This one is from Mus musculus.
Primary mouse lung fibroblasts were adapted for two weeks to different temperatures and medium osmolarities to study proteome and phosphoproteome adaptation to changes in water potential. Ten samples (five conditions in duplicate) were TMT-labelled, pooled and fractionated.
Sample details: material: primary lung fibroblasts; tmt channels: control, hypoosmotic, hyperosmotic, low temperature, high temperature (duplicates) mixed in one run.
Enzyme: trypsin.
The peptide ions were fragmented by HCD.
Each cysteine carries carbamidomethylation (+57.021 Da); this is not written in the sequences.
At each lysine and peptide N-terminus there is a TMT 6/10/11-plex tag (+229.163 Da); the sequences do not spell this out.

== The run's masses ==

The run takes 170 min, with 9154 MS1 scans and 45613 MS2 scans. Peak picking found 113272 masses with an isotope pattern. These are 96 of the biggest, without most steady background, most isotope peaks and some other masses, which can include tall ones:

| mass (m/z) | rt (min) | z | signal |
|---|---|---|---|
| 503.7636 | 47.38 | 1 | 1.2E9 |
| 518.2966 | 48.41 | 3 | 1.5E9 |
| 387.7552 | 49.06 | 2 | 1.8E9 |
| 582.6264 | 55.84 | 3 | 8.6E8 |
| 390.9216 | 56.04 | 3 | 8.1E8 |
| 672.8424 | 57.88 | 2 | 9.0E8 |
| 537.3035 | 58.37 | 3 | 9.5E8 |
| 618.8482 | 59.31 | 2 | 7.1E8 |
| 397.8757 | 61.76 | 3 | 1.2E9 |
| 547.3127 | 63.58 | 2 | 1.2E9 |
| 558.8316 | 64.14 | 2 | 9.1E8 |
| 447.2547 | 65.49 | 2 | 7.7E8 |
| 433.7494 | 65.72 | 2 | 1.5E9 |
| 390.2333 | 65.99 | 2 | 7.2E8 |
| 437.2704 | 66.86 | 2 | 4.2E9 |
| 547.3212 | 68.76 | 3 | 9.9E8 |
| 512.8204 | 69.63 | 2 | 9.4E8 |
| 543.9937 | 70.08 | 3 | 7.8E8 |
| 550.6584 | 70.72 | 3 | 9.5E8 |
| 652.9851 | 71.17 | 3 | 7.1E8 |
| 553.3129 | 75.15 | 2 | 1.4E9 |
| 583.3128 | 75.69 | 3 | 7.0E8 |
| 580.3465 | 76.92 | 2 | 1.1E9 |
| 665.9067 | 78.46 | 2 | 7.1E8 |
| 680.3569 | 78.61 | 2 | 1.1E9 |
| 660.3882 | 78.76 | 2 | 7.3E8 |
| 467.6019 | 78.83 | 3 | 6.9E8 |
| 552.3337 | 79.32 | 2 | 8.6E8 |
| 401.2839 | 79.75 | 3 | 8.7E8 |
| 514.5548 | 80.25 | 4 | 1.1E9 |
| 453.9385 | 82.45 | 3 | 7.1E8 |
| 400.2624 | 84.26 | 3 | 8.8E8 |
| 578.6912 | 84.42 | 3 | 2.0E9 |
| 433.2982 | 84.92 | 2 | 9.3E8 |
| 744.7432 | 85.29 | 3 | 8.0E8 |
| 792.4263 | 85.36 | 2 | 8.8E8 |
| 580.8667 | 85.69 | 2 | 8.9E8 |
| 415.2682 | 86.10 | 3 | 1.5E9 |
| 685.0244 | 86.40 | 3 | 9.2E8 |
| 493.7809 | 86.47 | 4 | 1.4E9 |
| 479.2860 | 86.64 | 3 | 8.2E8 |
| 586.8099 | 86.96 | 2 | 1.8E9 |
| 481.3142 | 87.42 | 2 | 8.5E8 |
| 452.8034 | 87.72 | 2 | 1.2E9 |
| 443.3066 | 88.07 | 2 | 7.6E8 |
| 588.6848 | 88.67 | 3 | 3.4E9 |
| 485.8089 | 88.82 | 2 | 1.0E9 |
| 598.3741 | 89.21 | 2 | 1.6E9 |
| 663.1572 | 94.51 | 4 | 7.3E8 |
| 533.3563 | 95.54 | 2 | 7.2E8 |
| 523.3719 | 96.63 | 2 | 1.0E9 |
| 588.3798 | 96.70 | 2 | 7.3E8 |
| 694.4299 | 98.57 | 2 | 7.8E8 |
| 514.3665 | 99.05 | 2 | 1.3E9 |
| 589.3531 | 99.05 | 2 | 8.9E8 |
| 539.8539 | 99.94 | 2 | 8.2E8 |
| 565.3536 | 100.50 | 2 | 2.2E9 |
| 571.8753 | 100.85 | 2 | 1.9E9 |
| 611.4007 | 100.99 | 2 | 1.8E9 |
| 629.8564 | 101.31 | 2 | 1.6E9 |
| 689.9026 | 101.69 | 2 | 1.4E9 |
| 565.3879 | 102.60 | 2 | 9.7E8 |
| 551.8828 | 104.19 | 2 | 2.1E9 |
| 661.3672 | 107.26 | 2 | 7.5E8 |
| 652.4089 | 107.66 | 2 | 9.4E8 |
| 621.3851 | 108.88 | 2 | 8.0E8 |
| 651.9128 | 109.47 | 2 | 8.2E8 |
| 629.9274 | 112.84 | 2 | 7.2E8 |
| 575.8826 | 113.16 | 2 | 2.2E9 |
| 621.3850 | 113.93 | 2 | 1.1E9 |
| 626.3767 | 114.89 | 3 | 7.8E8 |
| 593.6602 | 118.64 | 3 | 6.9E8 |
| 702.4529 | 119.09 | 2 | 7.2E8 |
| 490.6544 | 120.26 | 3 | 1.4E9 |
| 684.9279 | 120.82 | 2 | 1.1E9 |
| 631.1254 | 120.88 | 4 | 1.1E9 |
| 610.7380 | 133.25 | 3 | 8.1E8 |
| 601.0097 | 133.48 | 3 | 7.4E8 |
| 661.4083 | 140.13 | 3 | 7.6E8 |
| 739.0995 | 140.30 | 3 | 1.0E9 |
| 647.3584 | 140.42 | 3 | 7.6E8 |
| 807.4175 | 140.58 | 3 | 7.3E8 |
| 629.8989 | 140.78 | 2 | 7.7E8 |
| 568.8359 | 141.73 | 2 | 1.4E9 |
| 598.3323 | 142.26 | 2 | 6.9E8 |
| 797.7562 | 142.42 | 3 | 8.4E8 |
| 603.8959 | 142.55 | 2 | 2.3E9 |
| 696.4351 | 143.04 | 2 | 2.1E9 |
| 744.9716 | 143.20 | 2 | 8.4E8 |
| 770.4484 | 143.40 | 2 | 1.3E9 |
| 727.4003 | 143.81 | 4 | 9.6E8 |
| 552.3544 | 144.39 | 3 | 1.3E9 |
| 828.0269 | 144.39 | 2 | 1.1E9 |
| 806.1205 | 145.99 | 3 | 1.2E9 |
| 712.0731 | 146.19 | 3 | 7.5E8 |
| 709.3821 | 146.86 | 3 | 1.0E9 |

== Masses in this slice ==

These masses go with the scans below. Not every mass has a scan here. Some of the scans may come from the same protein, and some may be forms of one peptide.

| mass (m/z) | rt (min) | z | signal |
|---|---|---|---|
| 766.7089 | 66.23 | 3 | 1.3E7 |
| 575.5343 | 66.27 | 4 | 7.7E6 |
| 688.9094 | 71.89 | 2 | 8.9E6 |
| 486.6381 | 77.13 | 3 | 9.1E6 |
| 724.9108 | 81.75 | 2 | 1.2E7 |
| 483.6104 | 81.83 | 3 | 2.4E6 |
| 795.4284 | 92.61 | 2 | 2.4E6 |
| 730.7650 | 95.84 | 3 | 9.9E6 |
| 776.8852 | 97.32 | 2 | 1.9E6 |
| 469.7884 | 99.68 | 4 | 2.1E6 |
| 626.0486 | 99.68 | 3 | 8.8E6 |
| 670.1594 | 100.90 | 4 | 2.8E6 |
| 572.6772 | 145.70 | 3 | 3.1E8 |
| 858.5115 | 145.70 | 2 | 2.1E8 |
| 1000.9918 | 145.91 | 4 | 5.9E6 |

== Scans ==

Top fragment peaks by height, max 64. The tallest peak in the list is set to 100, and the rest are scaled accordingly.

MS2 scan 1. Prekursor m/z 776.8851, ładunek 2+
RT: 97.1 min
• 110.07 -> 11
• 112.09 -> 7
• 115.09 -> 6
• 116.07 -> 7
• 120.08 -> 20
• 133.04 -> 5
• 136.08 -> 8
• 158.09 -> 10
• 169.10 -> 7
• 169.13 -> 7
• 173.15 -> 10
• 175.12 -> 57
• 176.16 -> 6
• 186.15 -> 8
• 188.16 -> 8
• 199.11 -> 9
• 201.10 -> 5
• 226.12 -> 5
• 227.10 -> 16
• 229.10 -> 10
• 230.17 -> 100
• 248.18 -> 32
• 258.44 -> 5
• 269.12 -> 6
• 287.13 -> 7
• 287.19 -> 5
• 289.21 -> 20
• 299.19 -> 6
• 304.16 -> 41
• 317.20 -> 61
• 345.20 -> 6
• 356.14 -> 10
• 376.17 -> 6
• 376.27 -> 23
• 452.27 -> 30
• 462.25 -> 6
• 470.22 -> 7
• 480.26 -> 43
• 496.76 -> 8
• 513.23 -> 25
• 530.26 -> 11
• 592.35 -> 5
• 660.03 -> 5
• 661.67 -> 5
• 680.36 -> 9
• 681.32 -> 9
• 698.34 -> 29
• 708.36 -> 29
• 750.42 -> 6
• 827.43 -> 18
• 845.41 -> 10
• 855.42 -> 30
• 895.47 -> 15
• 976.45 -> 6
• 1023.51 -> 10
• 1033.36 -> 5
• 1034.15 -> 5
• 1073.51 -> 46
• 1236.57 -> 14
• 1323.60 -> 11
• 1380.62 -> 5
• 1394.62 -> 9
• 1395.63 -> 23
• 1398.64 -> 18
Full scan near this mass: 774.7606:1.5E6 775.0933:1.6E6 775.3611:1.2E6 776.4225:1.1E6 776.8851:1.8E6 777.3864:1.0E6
Peak annotations:
112.09	imm(R-NH3)
120.08	imm(F)
136.08	imm(Y)
158.09	y1-NH3+
169.10	int PA
175.12	y1+
199.11	int PE-CO
201.10	int PM-CO
227.10	int PE
229.10	int PM
230.17	cleaved tag
287.13	y2-NH3+
289.21	a1+
304.16	y2+
317.20	b1+
356.14	int PEE
376.17	int PMF
452.27	a2+
462.25	b2-H2O+
480.26	b2+
513.23	y4-NH3+
530.26	y4+
680.36	a4+
681.32	y6-NH3+
698.34	y6+
708.36	b4+
827.43	a5+
845.41	y7+
855.42	b5+
976.45	y8+
1023.51	b7+
1073.51	y9+
1236.57	y10+
Hits:
1) SYPMFPAPEER, 99%
Source protein: Cleavage and polyadenylation specificity factor subunit 2 (Cpsf2, O35218)

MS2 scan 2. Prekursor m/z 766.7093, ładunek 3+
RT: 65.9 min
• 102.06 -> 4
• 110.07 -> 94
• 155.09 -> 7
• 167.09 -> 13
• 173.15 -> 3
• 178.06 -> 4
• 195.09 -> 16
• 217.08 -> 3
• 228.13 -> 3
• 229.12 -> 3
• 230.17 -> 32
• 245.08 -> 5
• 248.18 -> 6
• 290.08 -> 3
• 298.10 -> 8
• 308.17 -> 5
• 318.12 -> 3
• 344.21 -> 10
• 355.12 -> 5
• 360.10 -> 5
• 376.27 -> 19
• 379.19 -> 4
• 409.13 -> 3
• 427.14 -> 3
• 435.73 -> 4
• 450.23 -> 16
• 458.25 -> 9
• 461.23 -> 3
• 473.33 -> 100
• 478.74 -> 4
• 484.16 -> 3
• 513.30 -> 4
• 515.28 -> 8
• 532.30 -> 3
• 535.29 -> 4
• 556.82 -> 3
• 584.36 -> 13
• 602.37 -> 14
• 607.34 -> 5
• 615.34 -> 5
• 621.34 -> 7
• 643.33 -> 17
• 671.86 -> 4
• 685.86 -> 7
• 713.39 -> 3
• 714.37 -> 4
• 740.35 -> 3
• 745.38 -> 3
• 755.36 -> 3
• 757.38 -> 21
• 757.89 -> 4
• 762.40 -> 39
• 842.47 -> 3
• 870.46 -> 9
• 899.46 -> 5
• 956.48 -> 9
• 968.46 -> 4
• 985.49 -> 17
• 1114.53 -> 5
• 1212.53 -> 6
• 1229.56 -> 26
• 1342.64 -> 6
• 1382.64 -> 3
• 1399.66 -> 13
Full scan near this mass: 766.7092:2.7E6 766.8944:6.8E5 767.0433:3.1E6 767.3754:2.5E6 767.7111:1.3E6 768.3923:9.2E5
Peak annotations:
102.06	imm(E)
110.07	imm(H)
167.09	int GH-CO
195.09	int GH
217.08	int DE-CO
228.13	int NL
229.12	int LD
230.17	cleaved tag
245.08	int DE
290.08	int CE
298.10	int HC
308.17	int LGH
344.21	b1+
355.12	int GHC
360.10	int DED
376.27	y1+
409.13	int HCE-H2O
427.14	int HCE
450.23	y5++
458.25	b2+
473.33	y2+
478.74	y6++
484.16	int GHCE
515.28	b3+
535.29	y7++
584.36	y3-H2O+
602.37	y3+
615.34	a4+
643.33	b4+
740.35	b5-NH3+
745.38	y4-NH3+
757.38	b5+
762.40	y4+
842.47	a6+
870.46	b6+
899.46	y5+
956.48	y6+
968.46	b7-NH3+
985.49	b7+
1114.53	b8+
1212.53	b9-NH3+
1229.56	b9+
1342.64	b10+
1382.64	b11-NH3+
1399.66	b11+
Hits:
1) NNGQNLDEDLGHCEPK, 99%
Source protein: GrpE protein homolog 1, mitochondrial (Grpel1, Q99LP6)

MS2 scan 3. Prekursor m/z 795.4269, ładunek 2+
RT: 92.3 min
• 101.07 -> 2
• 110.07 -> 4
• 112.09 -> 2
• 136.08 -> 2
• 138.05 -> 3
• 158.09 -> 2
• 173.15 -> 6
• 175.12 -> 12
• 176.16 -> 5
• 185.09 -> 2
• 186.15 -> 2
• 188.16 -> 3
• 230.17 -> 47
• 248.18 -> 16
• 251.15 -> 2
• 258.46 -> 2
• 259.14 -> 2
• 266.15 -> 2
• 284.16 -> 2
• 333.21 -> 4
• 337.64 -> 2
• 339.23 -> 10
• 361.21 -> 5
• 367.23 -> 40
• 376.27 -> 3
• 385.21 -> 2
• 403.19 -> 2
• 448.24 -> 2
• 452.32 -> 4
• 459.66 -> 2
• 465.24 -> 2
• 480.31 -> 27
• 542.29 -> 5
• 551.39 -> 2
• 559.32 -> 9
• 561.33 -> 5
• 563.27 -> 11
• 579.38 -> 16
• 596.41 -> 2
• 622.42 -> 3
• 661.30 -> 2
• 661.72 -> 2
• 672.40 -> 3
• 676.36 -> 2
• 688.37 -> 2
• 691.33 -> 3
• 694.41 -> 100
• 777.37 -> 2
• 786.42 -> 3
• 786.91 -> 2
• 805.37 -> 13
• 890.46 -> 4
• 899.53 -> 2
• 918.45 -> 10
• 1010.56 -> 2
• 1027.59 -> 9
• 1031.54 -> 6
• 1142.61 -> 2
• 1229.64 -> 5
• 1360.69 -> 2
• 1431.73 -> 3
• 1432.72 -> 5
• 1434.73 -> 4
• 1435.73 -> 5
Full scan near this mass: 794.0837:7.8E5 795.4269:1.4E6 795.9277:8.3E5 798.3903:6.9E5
Peak annotations:
101.07	imm(Q)
112.09	imm(R-NH3)
158.09	y1-NH3+
175.12	y1+
230.17	cleaved tag
259.14	y2-NH3+
266.15	int PSV-H2O
284.16	int PSV
333.21	a1+
361.21	b1+
385.21	int PSVT
448.24	b2+
542.29	y5-NH3+
559.32	y5+
563.27	b3+
672.40	y6+
691.33	b4+
777.37	a5+
786.42	p-H2O++
786.91	p-NH3++
805.37	b5+
890.46	a6+
899.53	y8+
918.45	b6+
1010.56	y9-NH3+
1027.59	y9+
1031.54	b7+
1142.61	y10+
1229.64	y11+
Hits:
1) MSDQNIIPSVTR, 99%
Source protein: GRB10-interacting GYF protein 2 (Gigyf2, Q6Y7W8)

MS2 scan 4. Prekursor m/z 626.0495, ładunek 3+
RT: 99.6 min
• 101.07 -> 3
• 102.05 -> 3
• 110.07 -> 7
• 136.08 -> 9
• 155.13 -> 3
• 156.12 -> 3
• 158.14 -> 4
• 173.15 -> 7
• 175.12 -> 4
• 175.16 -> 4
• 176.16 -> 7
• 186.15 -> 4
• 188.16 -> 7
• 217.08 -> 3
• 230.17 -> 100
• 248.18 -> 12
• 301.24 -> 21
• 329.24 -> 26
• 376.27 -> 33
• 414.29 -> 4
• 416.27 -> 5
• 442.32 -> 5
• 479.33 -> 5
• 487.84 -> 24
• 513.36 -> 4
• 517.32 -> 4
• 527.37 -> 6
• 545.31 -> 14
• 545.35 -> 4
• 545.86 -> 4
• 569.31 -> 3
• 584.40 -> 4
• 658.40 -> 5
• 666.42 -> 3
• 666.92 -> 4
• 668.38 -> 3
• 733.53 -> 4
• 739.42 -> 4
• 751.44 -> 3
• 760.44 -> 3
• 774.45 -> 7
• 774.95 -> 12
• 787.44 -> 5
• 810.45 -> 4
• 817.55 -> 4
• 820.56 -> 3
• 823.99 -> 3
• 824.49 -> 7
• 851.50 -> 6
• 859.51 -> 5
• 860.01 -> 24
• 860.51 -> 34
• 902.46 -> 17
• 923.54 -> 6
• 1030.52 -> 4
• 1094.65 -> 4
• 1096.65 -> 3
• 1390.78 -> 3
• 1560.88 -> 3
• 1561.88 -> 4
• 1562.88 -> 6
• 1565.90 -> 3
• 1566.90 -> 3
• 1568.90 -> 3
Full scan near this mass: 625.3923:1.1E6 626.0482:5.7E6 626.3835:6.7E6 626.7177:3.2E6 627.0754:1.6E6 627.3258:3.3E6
Peak annotations:
101.07	imm(Q)
102.05	imm(E)
230.17	cleaved tag
301.24	a1+
329.24	b1+
376.27	y1+
416.27	b2+
479.33	y4-NH3++
487.84	y4++
517.32	a3+
545.31	b3+
545.35	y5++
545.86	y5++ isotope
658.40	b4+
666.42	y7++
666.92	y7++ isotope
733.53	y2+
774.45	y9++
774.95	y9++ isotope
787.44	b5+
902.46	b6+
1030.52	b7+
Hits:
1) VSEIEDQLKK, 99%
Source protein: Golgb1 protein (Golgb1, B2RWW2)

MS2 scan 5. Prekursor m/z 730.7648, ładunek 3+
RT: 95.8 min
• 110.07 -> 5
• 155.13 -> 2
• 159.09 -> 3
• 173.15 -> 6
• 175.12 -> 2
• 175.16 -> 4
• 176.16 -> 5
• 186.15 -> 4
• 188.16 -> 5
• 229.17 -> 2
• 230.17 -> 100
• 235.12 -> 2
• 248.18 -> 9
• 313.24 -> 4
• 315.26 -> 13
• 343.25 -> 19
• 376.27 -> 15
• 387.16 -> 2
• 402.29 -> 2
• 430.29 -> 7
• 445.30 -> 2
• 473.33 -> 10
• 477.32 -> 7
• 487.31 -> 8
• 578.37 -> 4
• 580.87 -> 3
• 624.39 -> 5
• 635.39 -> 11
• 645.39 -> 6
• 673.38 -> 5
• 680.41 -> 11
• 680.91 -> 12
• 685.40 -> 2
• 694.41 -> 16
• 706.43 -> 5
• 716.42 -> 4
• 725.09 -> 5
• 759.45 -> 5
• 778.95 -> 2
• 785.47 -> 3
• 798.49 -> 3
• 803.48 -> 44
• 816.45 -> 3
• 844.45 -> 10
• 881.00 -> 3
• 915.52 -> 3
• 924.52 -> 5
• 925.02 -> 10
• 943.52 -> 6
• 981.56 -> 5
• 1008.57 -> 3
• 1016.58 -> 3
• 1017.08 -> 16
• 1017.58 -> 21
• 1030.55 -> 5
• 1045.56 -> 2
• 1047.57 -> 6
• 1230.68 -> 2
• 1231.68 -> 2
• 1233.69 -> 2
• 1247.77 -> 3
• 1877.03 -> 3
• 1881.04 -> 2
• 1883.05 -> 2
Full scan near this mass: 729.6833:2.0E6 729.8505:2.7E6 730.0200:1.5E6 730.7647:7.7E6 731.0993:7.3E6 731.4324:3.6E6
Peak annotations:
159.09	imm(W)
230.17	cleaved tag
315.26	a1+
343.25	b1+
376.27	y1+
402.29	a2+
430.29	b2+
445.30	int SK
477.32	y2+
487.31	b3+
578.37	y3+
580.87	y7++
624.39	y8++
635.39	y4+
645.39	a4+
673.38	b4+
685.40	b9-H2O++
694.41	b9++
706.43	y5+
725.09	p-NH3+++
759.45	y11++
785.47	y6-H2O+
803.48	y6+
816.45	a6+
844.45	b6+
881.00	y13++
915.52	y14-H2O++
924.52	y14++
925.02	y14++ isotope
943.52	b7+
1030.55	b8+
1247.77	y8+
Hits:
1) LSGWGNVSKPAGTTK, 99%
Source protein: GRB10-interacting GYF protein 2 (Gigyf2, Q6Y7W8)

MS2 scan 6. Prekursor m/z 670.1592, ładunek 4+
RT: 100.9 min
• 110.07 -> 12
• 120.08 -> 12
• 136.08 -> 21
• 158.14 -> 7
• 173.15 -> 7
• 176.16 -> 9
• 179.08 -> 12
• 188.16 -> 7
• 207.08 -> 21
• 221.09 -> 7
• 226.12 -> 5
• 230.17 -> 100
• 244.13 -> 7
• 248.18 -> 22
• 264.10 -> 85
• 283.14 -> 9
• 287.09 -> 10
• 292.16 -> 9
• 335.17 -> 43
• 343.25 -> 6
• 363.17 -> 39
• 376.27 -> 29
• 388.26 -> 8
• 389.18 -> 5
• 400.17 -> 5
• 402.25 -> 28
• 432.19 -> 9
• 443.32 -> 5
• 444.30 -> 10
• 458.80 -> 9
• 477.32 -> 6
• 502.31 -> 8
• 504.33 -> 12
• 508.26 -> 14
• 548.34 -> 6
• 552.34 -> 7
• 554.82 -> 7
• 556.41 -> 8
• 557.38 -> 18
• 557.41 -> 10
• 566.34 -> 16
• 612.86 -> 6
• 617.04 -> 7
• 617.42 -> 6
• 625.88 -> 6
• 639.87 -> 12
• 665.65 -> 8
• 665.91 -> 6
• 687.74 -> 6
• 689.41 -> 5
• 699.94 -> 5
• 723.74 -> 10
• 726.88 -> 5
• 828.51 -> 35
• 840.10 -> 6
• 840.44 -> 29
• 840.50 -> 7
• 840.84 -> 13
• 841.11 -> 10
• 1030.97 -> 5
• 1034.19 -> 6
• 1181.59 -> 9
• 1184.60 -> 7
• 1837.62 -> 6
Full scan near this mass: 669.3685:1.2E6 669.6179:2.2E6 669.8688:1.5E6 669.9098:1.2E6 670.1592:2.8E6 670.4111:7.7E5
Peak annotations:
120.08	imm(F)
230.17	cleaved tag
363.17	int SQF
376.27	y1+
402.25	b3++
458.80	b4++
502.31	b5++
504.33	y2+
566.34	b6++
617.04	b10+++
617.42	y3+
639.87	b7++
665.65	p-NH3++++
665.91	p-NH3++++ isotope
689.41	b8++
699.94	y8++
828.51	y5+
Hits:
1) SKEISQFVNKPNLQK via the M+1 peak, 99%
Source protein: Golgb1 protein (Golgb1, B2RWW2)

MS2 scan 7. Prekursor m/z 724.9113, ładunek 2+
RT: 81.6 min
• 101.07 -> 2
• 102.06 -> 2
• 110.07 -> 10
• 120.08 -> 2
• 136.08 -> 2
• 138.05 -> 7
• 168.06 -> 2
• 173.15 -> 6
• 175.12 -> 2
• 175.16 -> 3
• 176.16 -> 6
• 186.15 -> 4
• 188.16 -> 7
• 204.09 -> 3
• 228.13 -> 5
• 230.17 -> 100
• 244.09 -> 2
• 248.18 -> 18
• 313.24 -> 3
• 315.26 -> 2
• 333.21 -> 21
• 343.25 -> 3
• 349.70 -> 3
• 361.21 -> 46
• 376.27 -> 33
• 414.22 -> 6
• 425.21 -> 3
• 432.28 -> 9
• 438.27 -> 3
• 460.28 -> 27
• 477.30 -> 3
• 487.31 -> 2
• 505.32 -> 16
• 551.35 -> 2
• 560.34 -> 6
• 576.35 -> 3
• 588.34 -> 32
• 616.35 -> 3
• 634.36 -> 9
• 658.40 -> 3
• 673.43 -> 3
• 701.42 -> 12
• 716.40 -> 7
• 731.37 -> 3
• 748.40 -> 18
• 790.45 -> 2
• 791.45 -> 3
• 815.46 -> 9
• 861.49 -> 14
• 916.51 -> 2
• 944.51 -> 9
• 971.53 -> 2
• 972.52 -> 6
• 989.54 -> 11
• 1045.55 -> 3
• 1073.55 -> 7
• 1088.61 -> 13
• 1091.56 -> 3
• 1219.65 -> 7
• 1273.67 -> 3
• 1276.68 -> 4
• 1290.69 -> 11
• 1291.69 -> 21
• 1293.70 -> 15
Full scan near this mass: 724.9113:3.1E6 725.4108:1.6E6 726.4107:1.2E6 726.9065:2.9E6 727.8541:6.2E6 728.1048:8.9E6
Peak annotations:
101.07	imm(Q)
102.06	imm(E)
228.13	int VQ
230.17	cleaved tag
244.09	int NE
333.21	a1+
361.21	b1+
376.27	y1+
432.28	a2+
460.28	b2+
487.31	y2-H2O+
505.32	y2+
560.34	a3+
588.34	b3+
616.35	y3-H2O+
634.36	y3+
673.43	a4+
701.42	b4+
716.40	p-NH3++
731.37	y4-NH3+
748.40	y4+
815.46	b5+
861.49	y5+
916.51	a6+
944.51	b6+
971.53	y6-H2O+
972.52	y6-NH3+
989.54	y6+
1045.55	a7+
1073.55	b7+
1088.61	y7+
Hits:
1) MVQLNEEK, 99%
Source protein: Golgb1 protein (Golgb1, B2RWW2)

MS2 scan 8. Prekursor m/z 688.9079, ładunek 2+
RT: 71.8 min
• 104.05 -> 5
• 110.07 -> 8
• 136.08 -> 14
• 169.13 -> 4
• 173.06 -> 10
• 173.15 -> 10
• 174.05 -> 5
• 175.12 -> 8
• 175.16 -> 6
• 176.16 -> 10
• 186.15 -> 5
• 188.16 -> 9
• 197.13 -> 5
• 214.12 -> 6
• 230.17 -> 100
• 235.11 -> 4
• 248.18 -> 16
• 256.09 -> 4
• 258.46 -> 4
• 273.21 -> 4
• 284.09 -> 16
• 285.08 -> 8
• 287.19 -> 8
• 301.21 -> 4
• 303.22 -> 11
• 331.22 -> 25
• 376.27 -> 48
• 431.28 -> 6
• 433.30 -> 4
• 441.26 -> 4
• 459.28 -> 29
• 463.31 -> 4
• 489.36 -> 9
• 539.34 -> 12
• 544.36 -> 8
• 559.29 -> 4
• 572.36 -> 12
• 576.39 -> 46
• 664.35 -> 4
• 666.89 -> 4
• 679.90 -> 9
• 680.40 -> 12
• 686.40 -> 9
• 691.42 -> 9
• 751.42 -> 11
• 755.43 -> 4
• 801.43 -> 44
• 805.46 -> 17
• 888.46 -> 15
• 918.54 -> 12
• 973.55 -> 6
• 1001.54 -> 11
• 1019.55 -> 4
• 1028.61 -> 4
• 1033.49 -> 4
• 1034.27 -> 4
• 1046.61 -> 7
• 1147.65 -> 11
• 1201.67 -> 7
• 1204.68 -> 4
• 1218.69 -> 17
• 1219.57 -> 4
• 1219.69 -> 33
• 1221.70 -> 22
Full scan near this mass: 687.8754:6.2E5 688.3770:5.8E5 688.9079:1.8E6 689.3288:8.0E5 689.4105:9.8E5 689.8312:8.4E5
Peak annotations:
230.17	cleaved tag
303.22	a1+
331.22	b1+
376.27	y1+
431.28	a2+
441.26	b2-H2O+
459.28	b2+
489.36	y2+
544.36	a3+
572.36	b3+
576.39	y3+
679.90	p-H2O++
680.40	p-NH3++
686.40	b4+
691.42	y4+
801.43	b5+
805.46	y5+
888.46	b6+
918.54	y6+
973.55	a7+
1001.54	b7+
1046.61	y7+
Hits:
1) TQLNDSLK, 99%
Source protein: Golgb1 protein (Golgb1, B2RWW2)

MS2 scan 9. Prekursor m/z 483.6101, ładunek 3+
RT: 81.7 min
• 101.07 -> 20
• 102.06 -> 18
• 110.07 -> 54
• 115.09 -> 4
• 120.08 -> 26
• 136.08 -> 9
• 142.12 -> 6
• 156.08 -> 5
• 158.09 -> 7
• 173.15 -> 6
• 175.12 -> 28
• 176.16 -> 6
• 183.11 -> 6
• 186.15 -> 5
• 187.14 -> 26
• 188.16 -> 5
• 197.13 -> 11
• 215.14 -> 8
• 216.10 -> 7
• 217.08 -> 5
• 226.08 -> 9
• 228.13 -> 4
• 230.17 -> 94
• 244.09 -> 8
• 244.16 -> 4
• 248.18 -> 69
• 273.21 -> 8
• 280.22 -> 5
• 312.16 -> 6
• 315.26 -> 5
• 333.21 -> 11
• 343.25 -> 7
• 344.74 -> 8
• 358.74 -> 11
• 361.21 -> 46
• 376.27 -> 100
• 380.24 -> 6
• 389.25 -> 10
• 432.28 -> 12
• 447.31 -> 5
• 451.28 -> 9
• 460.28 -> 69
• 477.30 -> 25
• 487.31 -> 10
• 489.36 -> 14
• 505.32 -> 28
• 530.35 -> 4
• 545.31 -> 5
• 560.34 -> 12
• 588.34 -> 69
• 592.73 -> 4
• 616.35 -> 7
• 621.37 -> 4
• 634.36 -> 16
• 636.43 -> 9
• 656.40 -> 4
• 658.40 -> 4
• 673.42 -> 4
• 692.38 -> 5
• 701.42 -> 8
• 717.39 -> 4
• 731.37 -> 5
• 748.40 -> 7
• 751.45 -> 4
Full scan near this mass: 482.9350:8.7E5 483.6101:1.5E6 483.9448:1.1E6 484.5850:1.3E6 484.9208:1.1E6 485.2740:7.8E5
Same neutral mass as scan 7, in a different charge state and at about the same time. Recurring here: that scan's b1+, b2+, b3+, b4+, y1+, y2+, y3+ and y4+.
Peak annotations:
101.07	imm(Q)
102.06	imm(E)
230.17	cleaved tag
244.16	y2-H2O++
333.21	a1+
361.21	b1+
376.27	y1+
432.28	a2+
460.28	b2+
487.31	y2-H2O+
505.32	y2+
560.34	a3+
588.34	b3+
616.35	y3-H2O+
634.36	y3+
673.42	a4+
701.42	b4+
731.37	y4-NH3+
748.40	y4+
Hits:
1) MVQLNEEK, 99%
Source protein: Golgb1 protein (Golgb1, B2RWW2)

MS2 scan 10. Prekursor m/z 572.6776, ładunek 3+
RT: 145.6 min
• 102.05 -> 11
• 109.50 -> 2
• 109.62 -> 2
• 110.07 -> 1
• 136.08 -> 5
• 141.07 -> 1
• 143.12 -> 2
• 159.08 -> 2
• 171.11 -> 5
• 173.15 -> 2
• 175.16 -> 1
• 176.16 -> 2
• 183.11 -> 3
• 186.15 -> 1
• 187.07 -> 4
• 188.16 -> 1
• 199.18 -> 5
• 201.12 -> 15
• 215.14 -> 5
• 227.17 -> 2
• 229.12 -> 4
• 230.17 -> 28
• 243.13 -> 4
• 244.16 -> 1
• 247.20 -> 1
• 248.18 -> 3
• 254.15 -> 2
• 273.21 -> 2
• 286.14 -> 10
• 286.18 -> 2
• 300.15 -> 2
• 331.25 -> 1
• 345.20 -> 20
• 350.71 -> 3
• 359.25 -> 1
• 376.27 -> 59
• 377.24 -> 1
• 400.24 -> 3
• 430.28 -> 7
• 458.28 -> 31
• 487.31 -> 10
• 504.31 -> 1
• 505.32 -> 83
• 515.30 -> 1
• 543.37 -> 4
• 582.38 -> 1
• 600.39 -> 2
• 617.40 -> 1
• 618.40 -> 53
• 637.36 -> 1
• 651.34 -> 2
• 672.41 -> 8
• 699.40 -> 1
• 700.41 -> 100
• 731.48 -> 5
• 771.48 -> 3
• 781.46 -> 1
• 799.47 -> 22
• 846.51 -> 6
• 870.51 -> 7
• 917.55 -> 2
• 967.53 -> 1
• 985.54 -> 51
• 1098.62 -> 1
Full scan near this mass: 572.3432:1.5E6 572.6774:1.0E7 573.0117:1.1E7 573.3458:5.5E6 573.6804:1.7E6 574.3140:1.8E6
Peak annotations:
102.05	imm(E)
143.12	int VA-CO
159.08	int AD-CO
171.11	int VA
187.07	int AD
199.18	int LL-CO
201.12	int EV-CO
215.14	int LE-CO
227.17	int LL
229.12	int EV
230.17	cleaved tag
243.13	int LE
244.16	y2-H2O++
286.14	int VAD
300.15	int EVA
345.20	b1+
359.25	y1-NH3+
376.27	y1+
430.28	a2+
458.28	b2+
487.31	y2-H2O+
505.32	y2+
543.37	a3+
600.39	y3-H2O+
618.40	y3+
672.41	a4+
700.41	b4+
731.48	y4+
771.48	a5+
781.46	b5-H2O+
799.47	b5+
846.51	y5+
870.51	b6+
917.55	y6+
967.53	b7-H2O+
985.54	b7+
1098.62	b8+
Hits:
1) DLLEVADILEK, 99%
Source protein: GrpE protein homolog 1, mitochondrial (Grpel1, Q99LP6)

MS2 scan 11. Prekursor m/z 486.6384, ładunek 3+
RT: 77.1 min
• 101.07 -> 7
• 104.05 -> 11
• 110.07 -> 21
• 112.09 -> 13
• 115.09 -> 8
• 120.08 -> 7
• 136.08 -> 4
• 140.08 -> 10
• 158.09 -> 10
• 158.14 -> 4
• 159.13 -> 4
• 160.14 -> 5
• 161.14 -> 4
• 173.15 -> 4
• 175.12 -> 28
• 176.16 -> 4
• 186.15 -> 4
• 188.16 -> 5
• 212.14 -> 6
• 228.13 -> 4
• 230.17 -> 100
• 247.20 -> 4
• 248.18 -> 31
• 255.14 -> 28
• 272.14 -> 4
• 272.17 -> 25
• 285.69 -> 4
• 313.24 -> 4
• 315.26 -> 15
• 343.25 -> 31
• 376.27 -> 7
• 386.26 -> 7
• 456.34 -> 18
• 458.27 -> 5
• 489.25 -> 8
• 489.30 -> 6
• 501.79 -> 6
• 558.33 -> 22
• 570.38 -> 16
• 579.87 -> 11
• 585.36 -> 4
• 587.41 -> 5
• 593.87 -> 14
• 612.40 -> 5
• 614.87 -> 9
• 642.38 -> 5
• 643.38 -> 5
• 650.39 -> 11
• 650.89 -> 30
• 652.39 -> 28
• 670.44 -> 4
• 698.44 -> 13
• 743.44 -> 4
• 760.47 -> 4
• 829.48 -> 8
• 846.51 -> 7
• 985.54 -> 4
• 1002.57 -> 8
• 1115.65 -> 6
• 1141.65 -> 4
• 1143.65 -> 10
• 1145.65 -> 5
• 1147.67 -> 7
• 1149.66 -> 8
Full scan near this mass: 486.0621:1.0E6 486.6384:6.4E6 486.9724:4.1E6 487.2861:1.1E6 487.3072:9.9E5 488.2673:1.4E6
Peak annotations:
101.07	imm(Q)
104.05	imm(M)
112.09	imm(R-NH3)
158.09	y1-NH3+
175.12	y1+
230.17	cleaved tag
255.14	y2-NH3+
272.17	y2+
315.26	a1+
343.25	b1+
456.34	b2+
501.79	y6++
558.33	y7++
570.38	b3+
585.36	b6-NH3++
593.87	b6++
612.40	y3-NH3+
670.44	a4+
698.44	b4+
743.44	y4-NH3+
760.47	y4+
829.48	b5+
985.54	y6-NH3+
1002.57	y6+
1115.65	y7+
Hits:
1) IINQMKPR, 99%
Source protein: Cleavage and polyadenylation specificity factor subunit 2 (Cpsf2, O35218)

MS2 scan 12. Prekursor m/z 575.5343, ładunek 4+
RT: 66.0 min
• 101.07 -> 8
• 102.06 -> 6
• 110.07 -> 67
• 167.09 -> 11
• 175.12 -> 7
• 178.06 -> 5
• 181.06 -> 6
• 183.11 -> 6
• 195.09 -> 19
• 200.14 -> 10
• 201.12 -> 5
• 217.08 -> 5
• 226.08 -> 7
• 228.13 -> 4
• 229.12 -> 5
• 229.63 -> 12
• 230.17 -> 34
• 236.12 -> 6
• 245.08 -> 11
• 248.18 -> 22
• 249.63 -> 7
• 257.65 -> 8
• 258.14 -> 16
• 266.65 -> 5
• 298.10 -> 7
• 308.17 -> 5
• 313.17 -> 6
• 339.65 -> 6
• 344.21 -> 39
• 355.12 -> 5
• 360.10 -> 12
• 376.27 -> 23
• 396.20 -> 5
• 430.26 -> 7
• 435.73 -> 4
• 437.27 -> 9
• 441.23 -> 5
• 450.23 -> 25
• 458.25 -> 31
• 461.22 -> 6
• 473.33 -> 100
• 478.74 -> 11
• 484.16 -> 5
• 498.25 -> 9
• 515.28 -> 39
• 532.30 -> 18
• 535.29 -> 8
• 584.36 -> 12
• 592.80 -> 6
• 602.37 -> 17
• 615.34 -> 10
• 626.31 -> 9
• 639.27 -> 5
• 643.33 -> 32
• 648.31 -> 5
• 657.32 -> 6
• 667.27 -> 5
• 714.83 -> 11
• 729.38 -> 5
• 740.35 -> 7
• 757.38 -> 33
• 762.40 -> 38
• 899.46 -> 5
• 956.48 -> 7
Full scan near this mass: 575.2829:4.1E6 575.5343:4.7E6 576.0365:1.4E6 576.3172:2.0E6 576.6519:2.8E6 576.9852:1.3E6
Peak annotations:
101.07	imm(Q)
102.06	imm(E)
110.07	imm(H)
167.09	int GH-CO
195.09	int GH
200.14	int NL-CO
201.12	int LD-CO
217.08	int DE-CO
228.13	int NL
229.12	int LD
230.17	cleaved tag
245.08	int DE
298.10	int HC
308.17	int LGH
344.21	b1+
355.12	int GHC
360.10	int DED
376.27	y1+
430.26	a2+
441.23	b2-NH3+
450.23	y5++
458.25	b2+
473.33	y2+
478.74	y6++
484.16	int GHCE
498.25	b3-NH3+
515.28	b3+
535.29	y7++
584.36	y3-H2O+
592.80	y8++
602.37	y3+
615.34	a4+
626.31	b4-NH3+
643.33	b4+
648.31	y9-H2O++
657.32	y9++
714.83	y10++
729.38	a5+
740.35	b5-NH3+
757.38	b5+
762.40	y4+
899.46	y5+
956.48	y6+
Hits:
1) NNGQNLDEDLGHCEPK via the M+1 peak, 99%
Source protein: GrpE protein homolog 1, mitochondrial (Grpel1, Q99LP6)

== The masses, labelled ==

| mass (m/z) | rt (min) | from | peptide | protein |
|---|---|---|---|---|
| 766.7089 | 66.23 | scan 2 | NNGQNLDEDLGHCEPK | Grpel1 |
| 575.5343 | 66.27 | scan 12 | NNGQNLDEDLGHCEPK via the M+1 peak | Grpel1 |
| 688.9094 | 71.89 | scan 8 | TQLNDSLK | Golgb1 |
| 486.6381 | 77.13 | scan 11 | IINQMKPR | Cpsf2 |
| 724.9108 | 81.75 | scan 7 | MVQLNEEK | Golgb1 |
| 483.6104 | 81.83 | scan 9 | MVQLNEEK | Golgb1 |
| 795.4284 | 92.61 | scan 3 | MSDQNIIPSVTR | Gigyf2 |
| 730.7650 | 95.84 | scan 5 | LSGWGNVSKPAGTTK | Gigyf2 |
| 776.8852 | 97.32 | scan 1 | SYPMFPAPEER | Cpsf2 |
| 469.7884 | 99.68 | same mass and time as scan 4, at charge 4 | VSEIEDQLKK | Golgb1 |
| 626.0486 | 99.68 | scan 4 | VSEIEDQLKK | Golgb1 |
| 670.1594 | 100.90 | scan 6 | SKEISQFVNKPNLQK via the M+1 peak | Golgb1 |
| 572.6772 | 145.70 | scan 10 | DLLEVADILEK | Grpel1 |
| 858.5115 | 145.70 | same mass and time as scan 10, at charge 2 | DLLEVADILEK | Grpel1 |
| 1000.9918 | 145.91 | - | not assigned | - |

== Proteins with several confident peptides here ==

- Scans 1 and 11: 2 peptides of Cleavage and polyadenylation specificity factor subunit 2 (Cpsf2, O35218). These scans cover residues 460-470 and 552-559 of its 782 residues.
- Scans 2, 10 and 12: 2 peptides of GrpE protein homolog 1, mitochondrial (Grpel1, Q99LP6). These scans cover residues 35-50 and 110-120 of its 217 residues.
- Scans 3 and 5: 2 peptides of GRB10-interacting GYF protein 2 (Gigyf2, Q6Y7W8). These scans cover residues 671-682 and 988-1002 of its 1291 residues.
- Scans 4, 6, 7, 8 and 9: 4 peptides of Golgb1 protein (Golgb1, B2RWW2). These scans cover residues 439-453, 915-922, 2654-2663 and 3011-3018 of its 3238 residues.